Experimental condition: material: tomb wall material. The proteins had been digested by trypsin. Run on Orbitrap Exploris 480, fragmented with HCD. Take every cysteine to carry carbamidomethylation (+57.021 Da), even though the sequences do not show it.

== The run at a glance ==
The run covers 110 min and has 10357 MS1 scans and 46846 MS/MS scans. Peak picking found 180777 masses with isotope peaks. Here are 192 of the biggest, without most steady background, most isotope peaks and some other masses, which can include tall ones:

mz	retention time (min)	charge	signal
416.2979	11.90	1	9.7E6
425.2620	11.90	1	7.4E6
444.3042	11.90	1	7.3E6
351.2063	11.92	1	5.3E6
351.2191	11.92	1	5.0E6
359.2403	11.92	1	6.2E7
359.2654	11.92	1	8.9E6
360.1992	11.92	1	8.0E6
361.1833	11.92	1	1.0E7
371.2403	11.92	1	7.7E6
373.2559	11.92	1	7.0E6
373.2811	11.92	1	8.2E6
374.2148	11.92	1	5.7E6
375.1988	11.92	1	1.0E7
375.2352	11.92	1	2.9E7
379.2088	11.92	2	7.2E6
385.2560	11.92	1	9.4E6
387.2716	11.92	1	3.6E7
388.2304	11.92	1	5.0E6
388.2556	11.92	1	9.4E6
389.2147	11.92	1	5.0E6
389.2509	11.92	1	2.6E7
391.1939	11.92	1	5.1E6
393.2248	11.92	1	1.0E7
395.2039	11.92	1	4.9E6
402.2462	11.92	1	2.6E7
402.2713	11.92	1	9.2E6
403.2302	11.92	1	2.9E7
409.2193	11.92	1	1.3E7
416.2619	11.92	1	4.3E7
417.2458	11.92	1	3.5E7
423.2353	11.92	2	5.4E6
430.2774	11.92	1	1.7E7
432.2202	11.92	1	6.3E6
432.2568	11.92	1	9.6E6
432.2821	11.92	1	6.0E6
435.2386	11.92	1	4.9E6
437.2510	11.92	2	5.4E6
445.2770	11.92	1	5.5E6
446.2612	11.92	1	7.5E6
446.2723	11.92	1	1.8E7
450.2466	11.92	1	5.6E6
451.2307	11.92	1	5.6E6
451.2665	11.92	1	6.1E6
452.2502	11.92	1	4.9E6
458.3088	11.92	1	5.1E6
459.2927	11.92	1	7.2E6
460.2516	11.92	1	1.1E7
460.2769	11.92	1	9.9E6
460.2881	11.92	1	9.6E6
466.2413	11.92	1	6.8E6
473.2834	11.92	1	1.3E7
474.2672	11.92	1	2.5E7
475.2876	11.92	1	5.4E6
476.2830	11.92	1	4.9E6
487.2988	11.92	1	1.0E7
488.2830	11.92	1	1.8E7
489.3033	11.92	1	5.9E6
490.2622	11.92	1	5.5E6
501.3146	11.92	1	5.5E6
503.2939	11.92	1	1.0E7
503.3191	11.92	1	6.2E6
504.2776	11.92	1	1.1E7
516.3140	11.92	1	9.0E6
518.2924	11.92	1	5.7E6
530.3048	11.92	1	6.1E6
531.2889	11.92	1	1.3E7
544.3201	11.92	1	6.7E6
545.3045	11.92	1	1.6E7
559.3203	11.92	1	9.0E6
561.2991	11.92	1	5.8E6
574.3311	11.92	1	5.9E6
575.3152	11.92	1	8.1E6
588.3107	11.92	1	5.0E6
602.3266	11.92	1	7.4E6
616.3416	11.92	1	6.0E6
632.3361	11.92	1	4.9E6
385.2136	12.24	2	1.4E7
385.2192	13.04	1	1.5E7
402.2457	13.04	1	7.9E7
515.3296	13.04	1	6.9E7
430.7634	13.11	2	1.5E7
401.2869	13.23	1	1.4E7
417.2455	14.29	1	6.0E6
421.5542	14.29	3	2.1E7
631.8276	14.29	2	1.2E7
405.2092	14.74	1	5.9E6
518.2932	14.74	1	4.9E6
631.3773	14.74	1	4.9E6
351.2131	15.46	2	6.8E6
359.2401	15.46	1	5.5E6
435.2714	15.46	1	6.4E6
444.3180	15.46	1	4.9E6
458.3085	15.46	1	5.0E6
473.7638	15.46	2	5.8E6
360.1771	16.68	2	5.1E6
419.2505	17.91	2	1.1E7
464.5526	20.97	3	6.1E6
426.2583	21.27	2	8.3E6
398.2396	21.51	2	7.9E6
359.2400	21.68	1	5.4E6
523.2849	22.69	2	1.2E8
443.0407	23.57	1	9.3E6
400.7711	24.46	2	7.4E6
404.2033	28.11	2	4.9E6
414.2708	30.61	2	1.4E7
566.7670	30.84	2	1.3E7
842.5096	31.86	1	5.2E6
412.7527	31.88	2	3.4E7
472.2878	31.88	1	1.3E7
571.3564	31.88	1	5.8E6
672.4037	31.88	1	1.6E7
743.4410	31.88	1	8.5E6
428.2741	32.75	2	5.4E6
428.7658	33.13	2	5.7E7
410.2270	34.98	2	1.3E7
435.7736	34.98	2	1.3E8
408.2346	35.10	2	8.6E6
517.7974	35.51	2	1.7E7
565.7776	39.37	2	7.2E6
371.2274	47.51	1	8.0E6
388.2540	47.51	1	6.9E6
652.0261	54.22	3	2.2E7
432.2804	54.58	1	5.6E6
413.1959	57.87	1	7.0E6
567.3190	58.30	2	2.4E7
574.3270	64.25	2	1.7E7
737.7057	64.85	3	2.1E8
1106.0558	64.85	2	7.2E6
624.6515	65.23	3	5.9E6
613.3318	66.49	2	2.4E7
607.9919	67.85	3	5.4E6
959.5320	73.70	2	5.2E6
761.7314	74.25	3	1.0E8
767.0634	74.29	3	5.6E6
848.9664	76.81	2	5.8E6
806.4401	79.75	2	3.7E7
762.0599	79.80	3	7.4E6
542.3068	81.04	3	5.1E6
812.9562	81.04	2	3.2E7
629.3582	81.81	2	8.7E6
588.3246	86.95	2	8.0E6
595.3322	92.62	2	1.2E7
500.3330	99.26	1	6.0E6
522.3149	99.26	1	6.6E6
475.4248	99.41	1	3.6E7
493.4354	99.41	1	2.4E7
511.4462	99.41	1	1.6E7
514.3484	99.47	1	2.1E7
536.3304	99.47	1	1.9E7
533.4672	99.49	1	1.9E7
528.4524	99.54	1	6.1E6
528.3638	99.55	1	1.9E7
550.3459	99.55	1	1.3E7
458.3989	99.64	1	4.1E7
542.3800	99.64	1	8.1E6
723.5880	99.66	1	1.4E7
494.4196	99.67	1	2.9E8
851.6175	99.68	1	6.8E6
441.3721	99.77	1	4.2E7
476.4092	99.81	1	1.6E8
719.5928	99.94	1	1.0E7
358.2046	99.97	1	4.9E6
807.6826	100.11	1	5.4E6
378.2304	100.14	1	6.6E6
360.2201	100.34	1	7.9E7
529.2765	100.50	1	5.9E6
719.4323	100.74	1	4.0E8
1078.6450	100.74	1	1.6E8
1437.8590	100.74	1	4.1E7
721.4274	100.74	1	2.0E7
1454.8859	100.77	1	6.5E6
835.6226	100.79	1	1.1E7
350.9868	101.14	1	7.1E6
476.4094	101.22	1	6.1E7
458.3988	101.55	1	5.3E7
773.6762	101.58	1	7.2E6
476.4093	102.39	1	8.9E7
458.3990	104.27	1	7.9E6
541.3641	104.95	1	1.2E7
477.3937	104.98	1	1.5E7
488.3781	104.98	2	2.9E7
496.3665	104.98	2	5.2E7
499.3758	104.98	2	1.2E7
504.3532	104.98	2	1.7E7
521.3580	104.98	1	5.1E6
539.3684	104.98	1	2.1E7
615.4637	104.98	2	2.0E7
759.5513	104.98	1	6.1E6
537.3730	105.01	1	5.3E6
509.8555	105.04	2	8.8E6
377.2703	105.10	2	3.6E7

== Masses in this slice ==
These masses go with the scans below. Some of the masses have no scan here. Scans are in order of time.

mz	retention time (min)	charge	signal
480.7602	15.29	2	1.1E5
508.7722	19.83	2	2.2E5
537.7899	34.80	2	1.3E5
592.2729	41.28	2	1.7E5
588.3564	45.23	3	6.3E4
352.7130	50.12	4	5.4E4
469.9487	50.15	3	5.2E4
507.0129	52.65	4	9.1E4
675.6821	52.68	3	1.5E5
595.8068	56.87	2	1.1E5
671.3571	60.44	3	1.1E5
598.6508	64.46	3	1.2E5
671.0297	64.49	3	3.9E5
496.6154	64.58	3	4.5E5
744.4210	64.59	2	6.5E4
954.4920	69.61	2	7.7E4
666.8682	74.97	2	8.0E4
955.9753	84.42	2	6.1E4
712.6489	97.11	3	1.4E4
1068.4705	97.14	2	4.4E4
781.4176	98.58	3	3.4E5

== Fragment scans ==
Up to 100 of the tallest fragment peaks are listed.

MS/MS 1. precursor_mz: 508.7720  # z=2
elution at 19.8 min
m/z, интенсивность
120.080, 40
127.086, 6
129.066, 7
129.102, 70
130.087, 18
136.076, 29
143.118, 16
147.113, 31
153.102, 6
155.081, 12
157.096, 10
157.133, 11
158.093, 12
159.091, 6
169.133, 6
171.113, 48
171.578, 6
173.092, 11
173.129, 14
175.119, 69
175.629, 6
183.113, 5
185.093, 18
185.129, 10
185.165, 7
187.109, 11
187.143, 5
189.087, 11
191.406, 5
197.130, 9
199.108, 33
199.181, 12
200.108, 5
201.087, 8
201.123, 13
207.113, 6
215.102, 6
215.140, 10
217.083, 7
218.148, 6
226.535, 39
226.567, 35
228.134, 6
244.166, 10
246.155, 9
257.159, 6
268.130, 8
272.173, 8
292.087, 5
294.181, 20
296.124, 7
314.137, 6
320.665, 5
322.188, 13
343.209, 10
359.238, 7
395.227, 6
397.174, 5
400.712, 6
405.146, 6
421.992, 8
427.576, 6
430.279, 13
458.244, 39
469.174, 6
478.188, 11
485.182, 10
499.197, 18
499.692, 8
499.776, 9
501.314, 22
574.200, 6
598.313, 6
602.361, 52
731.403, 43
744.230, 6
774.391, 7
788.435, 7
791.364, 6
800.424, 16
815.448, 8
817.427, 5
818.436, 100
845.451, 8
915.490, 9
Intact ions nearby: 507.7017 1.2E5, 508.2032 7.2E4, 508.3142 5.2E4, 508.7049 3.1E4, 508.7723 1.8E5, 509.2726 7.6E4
Fragment annotation: 175.119: y1 | 246.155: y2 | 359.238: y3 | 430.279: y4 | 501.314: y5 | 602.361: y6 | 731.403: y7 | 818.436: y8 | 915.490: y9 | 458.244: y9++ | 199.108: b2 | 158.093: y1-NH3 | 800.424: y8-H2O | 400.712: y8-H2O++ | 268.130: b3-H2O | 397.174: b4-H2O | 171.113: a2 | 296.124: int. PSE-H2O | 314.137: int. PSE
Assignment: TPSETAALAR
Posterior probability: 99%

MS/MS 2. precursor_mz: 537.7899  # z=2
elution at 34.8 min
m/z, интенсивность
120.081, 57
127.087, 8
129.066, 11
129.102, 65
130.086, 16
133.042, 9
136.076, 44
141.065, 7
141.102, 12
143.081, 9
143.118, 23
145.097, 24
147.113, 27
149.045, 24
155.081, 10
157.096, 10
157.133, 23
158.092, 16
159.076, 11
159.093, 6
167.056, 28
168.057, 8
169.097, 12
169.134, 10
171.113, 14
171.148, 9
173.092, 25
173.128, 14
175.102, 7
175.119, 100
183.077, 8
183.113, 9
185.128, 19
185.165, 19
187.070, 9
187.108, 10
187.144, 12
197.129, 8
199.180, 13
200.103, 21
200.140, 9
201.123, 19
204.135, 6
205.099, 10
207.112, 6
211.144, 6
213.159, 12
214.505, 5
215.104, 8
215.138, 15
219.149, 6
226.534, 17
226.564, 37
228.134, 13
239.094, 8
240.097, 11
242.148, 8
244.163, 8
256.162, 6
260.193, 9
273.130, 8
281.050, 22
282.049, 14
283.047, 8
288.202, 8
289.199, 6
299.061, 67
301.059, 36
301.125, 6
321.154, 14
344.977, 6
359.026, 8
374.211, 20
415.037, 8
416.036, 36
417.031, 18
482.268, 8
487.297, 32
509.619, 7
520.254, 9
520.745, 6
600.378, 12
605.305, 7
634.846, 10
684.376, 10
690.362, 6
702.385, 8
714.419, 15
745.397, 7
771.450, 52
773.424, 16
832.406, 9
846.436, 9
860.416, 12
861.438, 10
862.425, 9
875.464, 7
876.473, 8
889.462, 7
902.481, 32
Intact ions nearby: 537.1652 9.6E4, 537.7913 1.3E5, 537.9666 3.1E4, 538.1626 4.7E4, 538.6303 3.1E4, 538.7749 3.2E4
Fragment annotation: 175.119: y1 | 374.211: y3 | 487.297: y4 | 600.378: y5 | 714.419: y6 | 771.450: y7 | 902.481: y8 | 173.092: b2 | 158.092: y1-NH3 | 155.081: b2-H2O | 145.097: a2
Assignment: ATMGNIIAQR
Posterior probability: 99%

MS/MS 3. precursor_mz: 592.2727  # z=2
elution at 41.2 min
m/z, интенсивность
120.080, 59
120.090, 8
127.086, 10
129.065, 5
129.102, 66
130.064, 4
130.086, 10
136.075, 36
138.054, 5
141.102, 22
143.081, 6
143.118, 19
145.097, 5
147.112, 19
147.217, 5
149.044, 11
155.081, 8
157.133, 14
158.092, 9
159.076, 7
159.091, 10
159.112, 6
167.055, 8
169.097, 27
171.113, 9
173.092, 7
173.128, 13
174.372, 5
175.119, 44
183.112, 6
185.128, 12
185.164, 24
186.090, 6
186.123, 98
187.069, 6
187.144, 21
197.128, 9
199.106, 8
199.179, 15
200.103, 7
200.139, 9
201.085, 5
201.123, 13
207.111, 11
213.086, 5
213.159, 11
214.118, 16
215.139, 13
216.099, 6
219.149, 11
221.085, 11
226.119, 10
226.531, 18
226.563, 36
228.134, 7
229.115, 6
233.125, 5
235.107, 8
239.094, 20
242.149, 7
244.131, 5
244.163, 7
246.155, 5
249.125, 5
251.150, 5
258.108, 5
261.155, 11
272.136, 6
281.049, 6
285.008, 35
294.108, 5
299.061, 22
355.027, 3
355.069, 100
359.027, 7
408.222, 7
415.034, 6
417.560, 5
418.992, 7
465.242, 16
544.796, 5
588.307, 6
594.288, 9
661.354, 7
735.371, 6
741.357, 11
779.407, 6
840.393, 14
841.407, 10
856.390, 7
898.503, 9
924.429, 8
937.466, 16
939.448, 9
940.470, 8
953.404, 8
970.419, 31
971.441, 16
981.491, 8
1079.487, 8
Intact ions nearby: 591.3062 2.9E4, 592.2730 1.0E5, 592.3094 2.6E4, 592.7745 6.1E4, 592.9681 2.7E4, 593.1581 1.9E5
Fragment annotation: 147.112: y1 | 261.155: y2 | 408.222: y3 | 465.242: y4 | 594.288: y5 | 741.357: y6 | 856.390: y7 | 970.419: y8 | 214.118: b2 | 129.102: y1-H2O | 130.086: y1-NH3 | 244.131: y2-NH3 | 953.404: y8-NH3 | 186.123: a2 | 120.080: Imm-F
Assignment: NVNDFEGFNK
Posterior probability: 99%

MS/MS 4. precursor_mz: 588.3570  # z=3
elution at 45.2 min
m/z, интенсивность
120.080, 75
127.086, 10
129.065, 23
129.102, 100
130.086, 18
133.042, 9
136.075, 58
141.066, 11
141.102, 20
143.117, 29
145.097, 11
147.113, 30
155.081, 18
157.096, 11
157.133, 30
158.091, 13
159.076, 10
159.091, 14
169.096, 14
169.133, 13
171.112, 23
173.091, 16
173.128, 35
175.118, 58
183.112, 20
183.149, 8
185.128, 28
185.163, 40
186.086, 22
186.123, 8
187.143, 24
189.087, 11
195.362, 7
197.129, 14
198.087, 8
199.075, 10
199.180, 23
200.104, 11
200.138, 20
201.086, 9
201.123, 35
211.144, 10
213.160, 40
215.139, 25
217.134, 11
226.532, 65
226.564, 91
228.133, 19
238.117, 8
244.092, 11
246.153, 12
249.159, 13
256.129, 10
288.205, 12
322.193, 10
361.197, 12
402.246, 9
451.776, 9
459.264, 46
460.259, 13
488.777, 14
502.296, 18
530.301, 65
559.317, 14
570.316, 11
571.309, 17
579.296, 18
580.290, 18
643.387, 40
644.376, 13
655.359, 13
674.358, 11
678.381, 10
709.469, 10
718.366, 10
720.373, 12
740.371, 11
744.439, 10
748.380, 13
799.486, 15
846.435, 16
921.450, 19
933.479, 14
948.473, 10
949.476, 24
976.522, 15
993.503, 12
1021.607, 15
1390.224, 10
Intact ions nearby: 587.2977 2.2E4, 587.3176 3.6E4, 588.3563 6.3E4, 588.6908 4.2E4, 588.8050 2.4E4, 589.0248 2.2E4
Fragment annotation: 175.118: y1 | 402.246: y4 | 459.264: y5 | 530.301: y6 | 643.387: y7 | 322.193: y7++ | 799.486: y9 | 571.309: y13++ | 655.359: y15++ | 213.160: b2 | 709.469: b7 | 1021.607: b11 | 158.091: y1-NH3 | 502.296: b11-H2O++ | 644.376: b14-NH3++ | 185.163: a2 | 186.086: int. AGG | 228.133: int. GAV | 238.117: int. PAS-H2O | 256.129: int. PAS
Assignment: VLLKPASPGTGVIAGGAVR
Posterior probability: 99%

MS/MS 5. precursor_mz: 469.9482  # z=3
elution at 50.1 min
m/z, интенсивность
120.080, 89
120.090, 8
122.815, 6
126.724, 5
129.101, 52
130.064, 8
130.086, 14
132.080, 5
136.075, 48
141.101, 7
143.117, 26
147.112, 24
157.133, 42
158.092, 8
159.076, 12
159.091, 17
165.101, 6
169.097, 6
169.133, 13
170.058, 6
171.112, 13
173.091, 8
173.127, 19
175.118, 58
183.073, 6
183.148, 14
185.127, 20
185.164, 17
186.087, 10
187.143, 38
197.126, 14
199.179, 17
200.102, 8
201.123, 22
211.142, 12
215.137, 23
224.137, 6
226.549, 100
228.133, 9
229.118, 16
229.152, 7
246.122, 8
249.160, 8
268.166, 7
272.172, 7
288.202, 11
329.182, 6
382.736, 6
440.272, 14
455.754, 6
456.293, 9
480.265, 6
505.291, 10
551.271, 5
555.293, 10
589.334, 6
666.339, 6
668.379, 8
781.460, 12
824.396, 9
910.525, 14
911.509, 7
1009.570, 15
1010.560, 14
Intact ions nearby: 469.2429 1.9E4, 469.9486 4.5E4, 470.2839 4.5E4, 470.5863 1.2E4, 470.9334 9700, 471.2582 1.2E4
Fragment annotation: 175.118: y1 | 440.272: y3 | 555.293: y4 | 668.379: y5 | 781.460: y6 | 455.754: y7++ | 1009.570: y8 | 505.291: y8++ | 185.127: b2 | 158.092: y1-NH3 | 268.166: b3-H2O | 157.133: a2
Assignment: LATIVEIIDHKR
Posterior probability: 99%

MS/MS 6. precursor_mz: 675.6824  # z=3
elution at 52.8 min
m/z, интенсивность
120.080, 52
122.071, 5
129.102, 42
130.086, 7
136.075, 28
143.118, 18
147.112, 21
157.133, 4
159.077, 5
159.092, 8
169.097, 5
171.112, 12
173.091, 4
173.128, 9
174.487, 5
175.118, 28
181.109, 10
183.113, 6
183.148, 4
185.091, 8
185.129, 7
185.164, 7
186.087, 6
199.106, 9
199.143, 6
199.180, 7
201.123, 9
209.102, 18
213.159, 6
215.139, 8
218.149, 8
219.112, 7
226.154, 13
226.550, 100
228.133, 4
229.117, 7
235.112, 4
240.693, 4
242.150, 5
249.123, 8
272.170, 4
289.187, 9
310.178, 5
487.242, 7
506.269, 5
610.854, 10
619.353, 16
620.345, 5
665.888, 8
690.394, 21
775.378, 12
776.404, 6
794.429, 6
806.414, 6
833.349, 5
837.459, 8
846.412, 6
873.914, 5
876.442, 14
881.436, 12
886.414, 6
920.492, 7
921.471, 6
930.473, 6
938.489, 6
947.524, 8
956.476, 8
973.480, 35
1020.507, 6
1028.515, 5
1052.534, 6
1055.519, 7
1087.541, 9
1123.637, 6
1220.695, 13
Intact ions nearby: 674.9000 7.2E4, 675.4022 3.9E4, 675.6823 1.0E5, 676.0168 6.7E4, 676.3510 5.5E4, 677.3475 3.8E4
Fragment annotation: 175.118: y1 | 775.378: y6 | 876.442: y7 | 973.480: y8 | 487.242: y8++ | 1087.541: y9 | 209.102: b2 | 506.269: b5 | 619.353: b6 | 310.178: b6++ | 690.394: b7 | 837.459: b8 | 1052.534: b10 | 920.492: b9-H2O | 181.109: a2 | 120.080: Imm-F | 136.075: Imm-Y
Assignment: HAPSLLAFTNPTVNSYHR
Posterior probability: 99%

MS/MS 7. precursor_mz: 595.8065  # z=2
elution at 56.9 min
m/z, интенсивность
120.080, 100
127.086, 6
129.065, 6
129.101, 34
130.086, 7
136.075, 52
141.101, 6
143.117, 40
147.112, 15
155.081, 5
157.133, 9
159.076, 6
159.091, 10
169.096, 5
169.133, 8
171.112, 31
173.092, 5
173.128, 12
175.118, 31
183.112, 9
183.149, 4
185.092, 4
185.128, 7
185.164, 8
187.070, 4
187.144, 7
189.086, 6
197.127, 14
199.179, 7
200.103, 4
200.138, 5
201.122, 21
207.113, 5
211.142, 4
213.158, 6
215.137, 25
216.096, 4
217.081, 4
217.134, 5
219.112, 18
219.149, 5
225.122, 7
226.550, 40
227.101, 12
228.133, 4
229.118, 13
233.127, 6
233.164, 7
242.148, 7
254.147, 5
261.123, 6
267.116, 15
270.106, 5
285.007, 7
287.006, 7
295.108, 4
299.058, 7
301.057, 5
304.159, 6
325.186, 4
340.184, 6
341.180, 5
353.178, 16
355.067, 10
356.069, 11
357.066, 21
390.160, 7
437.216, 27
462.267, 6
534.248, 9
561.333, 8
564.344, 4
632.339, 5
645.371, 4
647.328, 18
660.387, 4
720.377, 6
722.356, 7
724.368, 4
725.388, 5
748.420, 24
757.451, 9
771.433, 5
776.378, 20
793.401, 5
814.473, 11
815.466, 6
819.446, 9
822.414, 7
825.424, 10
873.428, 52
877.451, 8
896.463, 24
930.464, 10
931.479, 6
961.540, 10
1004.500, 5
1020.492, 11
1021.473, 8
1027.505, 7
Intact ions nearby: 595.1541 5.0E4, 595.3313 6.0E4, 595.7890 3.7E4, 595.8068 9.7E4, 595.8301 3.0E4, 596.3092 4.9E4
Fragment annotation: 175.118: y1 | 304.159: y2 | 534.248: y4 | 647.328: y5 | 776.378: y6 | 873.428: y7 | 437.216: y7++ | 1020.492: y8 | 171.112: b2 | 143.117: a2 | 340.184: int. PEL | 120.080: Imm-F
Assignment: AVFPELTEER
Posterior probability: 99%

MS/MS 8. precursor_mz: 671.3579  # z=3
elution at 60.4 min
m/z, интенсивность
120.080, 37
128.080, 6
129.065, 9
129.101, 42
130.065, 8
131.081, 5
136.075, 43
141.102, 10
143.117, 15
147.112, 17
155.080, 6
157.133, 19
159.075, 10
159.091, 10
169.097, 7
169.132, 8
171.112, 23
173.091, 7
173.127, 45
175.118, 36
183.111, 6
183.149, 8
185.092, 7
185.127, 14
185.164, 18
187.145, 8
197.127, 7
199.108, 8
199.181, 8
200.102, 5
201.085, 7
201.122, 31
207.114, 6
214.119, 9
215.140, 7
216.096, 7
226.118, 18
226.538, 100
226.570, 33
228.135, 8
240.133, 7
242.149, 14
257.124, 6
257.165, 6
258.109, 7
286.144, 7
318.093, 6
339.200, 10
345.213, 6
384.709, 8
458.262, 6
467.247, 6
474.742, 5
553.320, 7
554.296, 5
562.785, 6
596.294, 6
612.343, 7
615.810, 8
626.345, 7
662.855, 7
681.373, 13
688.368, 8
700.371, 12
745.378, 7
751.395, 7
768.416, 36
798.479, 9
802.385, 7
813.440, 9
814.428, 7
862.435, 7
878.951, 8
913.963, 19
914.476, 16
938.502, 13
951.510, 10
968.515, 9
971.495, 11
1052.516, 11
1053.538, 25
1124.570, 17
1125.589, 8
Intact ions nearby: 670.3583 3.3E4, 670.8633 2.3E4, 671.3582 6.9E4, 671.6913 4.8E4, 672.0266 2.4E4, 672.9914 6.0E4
Fragment annotation: 175.118: y1 | 553.320: y4 | 681.373: y6 | 768.416: y7 | 384.709: y7++ | 938.502: y9 | 1053.538: y10 | 1124.570: y11 | 562.785: y11++ | 814.428: y15++ | 201.122: b2 | 626.345: b6 | 751.395: y7-NH3 | 183.111: b2-H2O | 173.127: a2 | 216.096: int. SGA | 242.149: int. GAI | 339.200: int. PQL | 136.075: Imm-Y
Assignment: TVSPQLYVAN[+0.9840]GISGAIQHR
Posterior probability: 99%

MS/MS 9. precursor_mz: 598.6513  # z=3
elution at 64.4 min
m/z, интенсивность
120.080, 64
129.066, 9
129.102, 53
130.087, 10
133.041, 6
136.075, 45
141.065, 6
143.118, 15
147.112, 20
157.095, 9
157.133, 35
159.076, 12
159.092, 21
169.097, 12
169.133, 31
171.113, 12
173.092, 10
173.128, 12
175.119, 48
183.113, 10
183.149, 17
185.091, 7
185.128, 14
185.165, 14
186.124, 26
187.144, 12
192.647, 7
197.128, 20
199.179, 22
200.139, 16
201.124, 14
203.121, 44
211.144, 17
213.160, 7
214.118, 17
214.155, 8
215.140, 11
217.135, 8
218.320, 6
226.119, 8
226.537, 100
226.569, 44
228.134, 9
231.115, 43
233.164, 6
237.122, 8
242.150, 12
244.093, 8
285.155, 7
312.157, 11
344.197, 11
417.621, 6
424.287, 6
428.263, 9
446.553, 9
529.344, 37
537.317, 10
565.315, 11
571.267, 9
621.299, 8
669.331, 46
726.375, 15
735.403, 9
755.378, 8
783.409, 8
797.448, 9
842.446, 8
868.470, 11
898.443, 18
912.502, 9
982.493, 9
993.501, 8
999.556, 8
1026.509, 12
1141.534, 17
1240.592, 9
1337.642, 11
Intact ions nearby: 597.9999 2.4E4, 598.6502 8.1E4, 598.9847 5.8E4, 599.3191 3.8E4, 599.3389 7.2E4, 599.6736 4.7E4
Fragment annotation: 175.119: y1 | 186.124: y3++ | 428.263: y4 | 565.315: y5 | 898.443: y8 | 1026.509: y9 | 1141.534: y10 | 571.267: y10++ | 1240.592: y11 | 1337.642: y12 | 669.331: y12++ | 231.115: b2 | 344.197: b3 | 203.121: a2 | 120.080: Imm-F
Assignment: MVILPVDQGFEHGPVR
Posterior probability: 99%

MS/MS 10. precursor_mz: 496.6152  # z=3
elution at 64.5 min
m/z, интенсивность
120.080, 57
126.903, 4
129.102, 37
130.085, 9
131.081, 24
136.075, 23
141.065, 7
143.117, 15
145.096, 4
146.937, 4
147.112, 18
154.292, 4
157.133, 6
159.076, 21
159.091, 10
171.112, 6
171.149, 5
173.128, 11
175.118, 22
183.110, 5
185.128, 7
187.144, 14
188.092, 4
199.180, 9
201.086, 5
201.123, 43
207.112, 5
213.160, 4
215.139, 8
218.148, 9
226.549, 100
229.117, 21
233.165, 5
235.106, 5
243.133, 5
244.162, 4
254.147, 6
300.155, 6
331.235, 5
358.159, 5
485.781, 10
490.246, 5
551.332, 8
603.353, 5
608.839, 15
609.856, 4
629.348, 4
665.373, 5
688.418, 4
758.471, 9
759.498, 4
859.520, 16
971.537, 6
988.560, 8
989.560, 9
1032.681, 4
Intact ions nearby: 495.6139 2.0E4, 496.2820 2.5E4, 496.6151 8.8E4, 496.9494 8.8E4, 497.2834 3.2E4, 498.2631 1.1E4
Fragment annotation: 147.112: y1 | 218.148: y2 | 331.235: y3 | 758.471: y7 | 859.520: y8 | 988.560: y9 | 608.839: y11++ | 159.076: b2 | 129.102: y1-H2O | 130.085: y1-NH3 | 201.123: y2-NH3 | 971.537: y9-NH3 | 485.781: y9-H2O++ | 141.065: b2-H2O | 254.147: b3-H2O | 131.081: a2 | 244.162: a3 | 358.159: int. DLE | 989.560: y9 isotope
Assignment: GTLDLETADKLLAK
Posterior probability: 99%

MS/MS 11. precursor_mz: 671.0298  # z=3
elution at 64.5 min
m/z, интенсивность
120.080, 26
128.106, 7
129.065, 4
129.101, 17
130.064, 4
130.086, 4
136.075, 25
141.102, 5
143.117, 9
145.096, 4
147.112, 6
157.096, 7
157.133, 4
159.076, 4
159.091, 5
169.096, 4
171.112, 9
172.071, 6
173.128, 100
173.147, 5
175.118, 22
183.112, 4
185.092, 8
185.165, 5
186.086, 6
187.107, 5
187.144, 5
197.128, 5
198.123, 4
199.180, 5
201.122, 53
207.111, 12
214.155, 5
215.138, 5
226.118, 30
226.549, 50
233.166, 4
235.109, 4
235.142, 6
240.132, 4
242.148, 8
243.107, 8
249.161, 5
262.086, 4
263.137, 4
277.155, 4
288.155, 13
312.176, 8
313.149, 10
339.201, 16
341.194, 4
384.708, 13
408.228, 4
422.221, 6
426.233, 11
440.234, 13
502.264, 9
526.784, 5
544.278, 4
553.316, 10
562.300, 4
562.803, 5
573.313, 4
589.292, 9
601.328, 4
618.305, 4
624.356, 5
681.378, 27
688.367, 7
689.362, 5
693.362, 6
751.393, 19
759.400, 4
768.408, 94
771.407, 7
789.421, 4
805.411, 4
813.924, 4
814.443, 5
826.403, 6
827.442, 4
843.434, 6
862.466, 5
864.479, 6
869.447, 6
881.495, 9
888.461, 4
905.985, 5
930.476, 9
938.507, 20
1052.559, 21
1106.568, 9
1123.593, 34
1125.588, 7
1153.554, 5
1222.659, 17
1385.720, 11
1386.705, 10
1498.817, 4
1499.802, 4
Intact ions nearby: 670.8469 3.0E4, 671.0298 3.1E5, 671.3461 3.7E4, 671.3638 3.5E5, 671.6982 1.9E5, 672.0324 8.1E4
Against scan 8, this peptide measures about 0.98 Da lighter. The peaks in common include that scan's b2, y1, y4, y6, y7, y7++ and y9. Moved by the same mass, divided by the ion's charge: scan 8's y10 to 1052.559, y11 to 1123.593, y11++ to 562.300, y15++ to 813.924.
Fragment annotation: 175.118: y1 | 312.176: y2 | 440.234: y3 | 553.316: y4 | 624.356: y5 | 681.378: y6 | 341.194: y6++ | 768.408: y7 | 384.708: y7++ | 881.495: y8 | 938.507: y9 | 1052.559: y10 | 526.784: y10++ | 1123.593: y11 | 562.300: y11++ | 1222.659: y12 | 1385.720: y13 | 693.362: y13++ | 1498.817: y14 | 813.924: y15++ | 862.466: y16++ | 905.985: y17++ | 201.122: b2 | 288.155: b3 | 789.421: b7 | 422.221: y3-H2O | 751.393: y7-NH3 | 864.479: y8-NH3 | 1106.568: y11-NH3 | 805.411: y15-NH3++ | 183.112: b2-H2O | 771.407: b7-H2O | 173.128: a2 | 129.065: int. GA | 143.117: int. VA-CO | 157.096: int. SP-CO | 169.096: int. VS-H2O | 171.112: int. VA | 172.071: int. NG | 185.092: int. SP | 186.086: int. AN | 187.107: int. VS | 198.123: int. PQ-CO | 214.155: int. QL-CO | 226.118: int. PQ | 235.142: int. YV-CO | 242.148: int. QL | 243.107: int. ANG | 249.161: int. LY-CO | 263.137: int. YV | 277.155: int. LY | 313.149: int. SPQ | 339.201: int. PQL | 426.233: int. SPQL | 502.264: int. PQLY | 601.328: int. PQLYV | 136.075: Imm-Y | 562.803: y11++ isotope
Assignment: TVSPQLYVANGISGAIQHR
Posterior probability: 99%

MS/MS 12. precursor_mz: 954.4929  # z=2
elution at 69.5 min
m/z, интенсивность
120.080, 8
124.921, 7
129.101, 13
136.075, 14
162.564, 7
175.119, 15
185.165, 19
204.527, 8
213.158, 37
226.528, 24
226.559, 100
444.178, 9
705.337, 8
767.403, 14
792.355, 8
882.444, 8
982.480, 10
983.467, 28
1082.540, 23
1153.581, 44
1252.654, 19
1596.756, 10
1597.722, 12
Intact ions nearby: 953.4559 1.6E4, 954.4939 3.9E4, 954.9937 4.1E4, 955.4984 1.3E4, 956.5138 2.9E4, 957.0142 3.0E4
Fragment annotation: 175.119: y1 | 767.403: y7 | 882.444: y8 | 983.467: y9 | 1082.540: y10 | 1153.581: y11 | 1252.654: y12 | 1596.756: y15 | 213.158: b2 | 185.165: a2 | 136.075: Imm-Y
Assignment: VLVNDDVAVTDSLYTAGR
Posterior probability: 99%

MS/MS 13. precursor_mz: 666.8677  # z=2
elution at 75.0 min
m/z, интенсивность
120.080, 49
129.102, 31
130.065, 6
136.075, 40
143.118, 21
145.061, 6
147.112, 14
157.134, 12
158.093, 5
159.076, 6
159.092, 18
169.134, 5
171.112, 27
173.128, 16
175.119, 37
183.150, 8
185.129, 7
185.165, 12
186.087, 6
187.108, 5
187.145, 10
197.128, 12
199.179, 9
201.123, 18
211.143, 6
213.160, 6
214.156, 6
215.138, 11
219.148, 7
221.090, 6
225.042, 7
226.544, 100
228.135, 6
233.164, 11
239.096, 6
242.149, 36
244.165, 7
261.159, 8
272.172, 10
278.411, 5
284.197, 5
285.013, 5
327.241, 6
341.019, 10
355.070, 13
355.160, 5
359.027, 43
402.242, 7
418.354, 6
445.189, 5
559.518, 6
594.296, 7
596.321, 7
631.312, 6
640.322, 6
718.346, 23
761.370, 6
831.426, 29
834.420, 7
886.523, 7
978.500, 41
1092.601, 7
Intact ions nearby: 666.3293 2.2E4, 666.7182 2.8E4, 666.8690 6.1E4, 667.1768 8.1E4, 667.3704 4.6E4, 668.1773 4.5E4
Fragment annotation: 175.119: y1 | 402.242: y3 | 631.312: y5 | 718.346: y6 | 831.426: y7 | 978.500: y8 | 171.112: b2 | 242.149: b3 | 158.093: y1-NH3 | 143.118: a2 | 214.156: a3 | 120.080: Imm-F
Assignment: GLALFISNDNLR
Posterior probability: 99%

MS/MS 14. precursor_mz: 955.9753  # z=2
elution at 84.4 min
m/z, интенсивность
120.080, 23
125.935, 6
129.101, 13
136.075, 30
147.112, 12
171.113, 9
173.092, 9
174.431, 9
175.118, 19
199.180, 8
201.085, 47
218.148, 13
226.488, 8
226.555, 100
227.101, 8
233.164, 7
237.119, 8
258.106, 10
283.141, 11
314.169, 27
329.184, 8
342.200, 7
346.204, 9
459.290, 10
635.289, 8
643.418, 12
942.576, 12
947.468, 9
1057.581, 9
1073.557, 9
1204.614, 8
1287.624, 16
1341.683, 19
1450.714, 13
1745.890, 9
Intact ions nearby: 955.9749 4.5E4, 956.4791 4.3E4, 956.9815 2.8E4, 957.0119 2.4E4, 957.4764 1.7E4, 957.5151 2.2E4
Fragment annotation: 147.112: y1 | 218.148: y2 | 346.204: y3 | 459.290: y4 | 643.418: y6 | 942.576: y9 | 1057.581: y10 | 1287.624: y12 | 1450.714: y13 | 201.085: b2 | 314.169: b3 | 129.101: y1-H2O | 329.184: y3-NH3 | 173.092: a2 | 947.468: p-NH3++ | 120.080: Imm-F | 136.075: Imm-Y
Assignment: AEIFYDDDADLALIQAK
Posterior probability: 99%

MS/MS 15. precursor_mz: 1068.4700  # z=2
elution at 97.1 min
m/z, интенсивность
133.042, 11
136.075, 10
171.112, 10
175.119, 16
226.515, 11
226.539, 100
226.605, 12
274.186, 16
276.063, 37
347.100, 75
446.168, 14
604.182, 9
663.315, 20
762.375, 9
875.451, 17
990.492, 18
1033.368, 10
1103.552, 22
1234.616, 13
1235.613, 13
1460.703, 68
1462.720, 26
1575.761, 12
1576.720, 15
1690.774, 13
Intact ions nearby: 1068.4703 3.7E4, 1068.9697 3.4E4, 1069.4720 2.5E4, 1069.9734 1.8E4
Fragment annotation: 175.119: y1 | 274.186: y2 | 663.315: y5 | 762.375: y6 | 875.451: y7 | 990.492: y8 | 1234.616: y10 | 1460.703: y12 | 1575.761: y13 | 1690.774: y14 | 276.063: b2 | 347.100: b3 | 446.168: b4 | 1033.368: b9 | 133.042: a1 | 171.112: int. AV | 1235.613: y10 isotope
Assignment: CDAVDDPEMLDLVEMEVR
Posterior probability: 99%

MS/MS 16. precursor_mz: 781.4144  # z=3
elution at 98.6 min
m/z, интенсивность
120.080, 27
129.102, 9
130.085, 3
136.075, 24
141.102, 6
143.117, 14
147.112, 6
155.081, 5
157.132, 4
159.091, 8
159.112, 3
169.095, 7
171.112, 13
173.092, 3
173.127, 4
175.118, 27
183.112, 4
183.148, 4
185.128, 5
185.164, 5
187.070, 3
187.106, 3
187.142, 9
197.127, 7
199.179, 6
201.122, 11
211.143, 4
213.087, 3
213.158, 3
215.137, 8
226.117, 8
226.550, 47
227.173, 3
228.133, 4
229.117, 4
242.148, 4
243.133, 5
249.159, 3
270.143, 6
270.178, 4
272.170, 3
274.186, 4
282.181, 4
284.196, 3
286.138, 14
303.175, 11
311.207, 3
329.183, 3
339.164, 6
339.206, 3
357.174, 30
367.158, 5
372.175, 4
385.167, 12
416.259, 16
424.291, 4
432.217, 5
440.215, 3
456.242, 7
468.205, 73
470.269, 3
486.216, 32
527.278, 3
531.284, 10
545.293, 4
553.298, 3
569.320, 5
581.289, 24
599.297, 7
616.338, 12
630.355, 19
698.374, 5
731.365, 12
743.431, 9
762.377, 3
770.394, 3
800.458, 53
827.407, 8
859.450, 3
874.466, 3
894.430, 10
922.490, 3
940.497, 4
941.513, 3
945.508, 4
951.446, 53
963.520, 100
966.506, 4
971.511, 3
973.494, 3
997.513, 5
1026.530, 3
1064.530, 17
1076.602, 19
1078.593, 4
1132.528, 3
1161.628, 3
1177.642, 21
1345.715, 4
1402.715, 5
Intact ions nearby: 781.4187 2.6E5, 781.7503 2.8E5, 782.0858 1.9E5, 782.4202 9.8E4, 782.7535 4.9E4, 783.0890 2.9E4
Fragment annotation: 175.118: y1 | 303.175: y2 | 432.217: y3 | 616.338: y5 | 731.365: y6 | 894.430: y7 | 951.446: y8 | 1064.530: y9 | 1402.715: y13 | 171.112: b2 | 286.138: b3 | 357.174: b4 | 456.242: b5 | 569.320: b6 | 698.374: b7 | 827.407: b8 | 940.497: b9 | 997.513: b10 | 339.164: b4-H2O | 922.490: b9-H2O | 143.117: a2 | 226.117: int. GPA | 282.181: int. PAL | 284.196: int. AVL | 372.175: int. LEE | 136.075: Imm-Y
Assignment: AVDAVLEEIGPALIGYDAIEQR
Posterior probability: 99%

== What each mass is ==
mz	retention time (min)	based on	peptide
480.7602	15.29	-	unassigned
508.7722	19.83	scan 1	TPSETAALAR
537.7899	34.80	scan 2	ATMGNIIAQR
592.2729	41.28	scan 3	NVNDFEGFNK
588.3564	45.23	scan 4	VLLKPASPGTGVIAGGAVR
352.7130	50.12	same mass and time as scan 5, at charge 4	LATIVEIIDHKR
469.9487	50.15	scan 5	LATIVEIIDHKR
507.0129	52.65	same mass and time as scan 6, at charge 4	HAPSLLAFTNPTVNSYHR
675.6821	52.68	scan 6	HAPSLLAFTNPTVNSYHR
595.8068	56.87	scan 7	AVFPELTEER
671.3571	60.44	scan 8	TVSPQLYVAN[+0.9840]GISGAIQHR
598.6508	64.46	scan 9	MVILPVDQGFEHGPVR
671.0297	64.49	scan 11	TVSPQLYVANGISGAIQHR
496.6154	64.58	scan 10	GTLDLETADKLLAK
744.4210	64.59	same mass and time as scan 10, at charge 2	GTLDLETADKLLAK
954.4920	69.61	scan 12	VLVNDDVAVTDSLYTAGR
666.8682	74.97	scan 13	GLALFISNDNLR
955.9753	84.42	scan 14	AEIFYDDDADLALIQAK
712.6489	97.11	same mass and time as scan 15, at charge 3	CDAVDDPEMLDLVEMEVR
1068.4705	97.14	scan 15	CDAVDDPEMLDLVEMEVR
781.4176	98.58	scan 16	AVDAVLEEIGPALIGYDAIEQR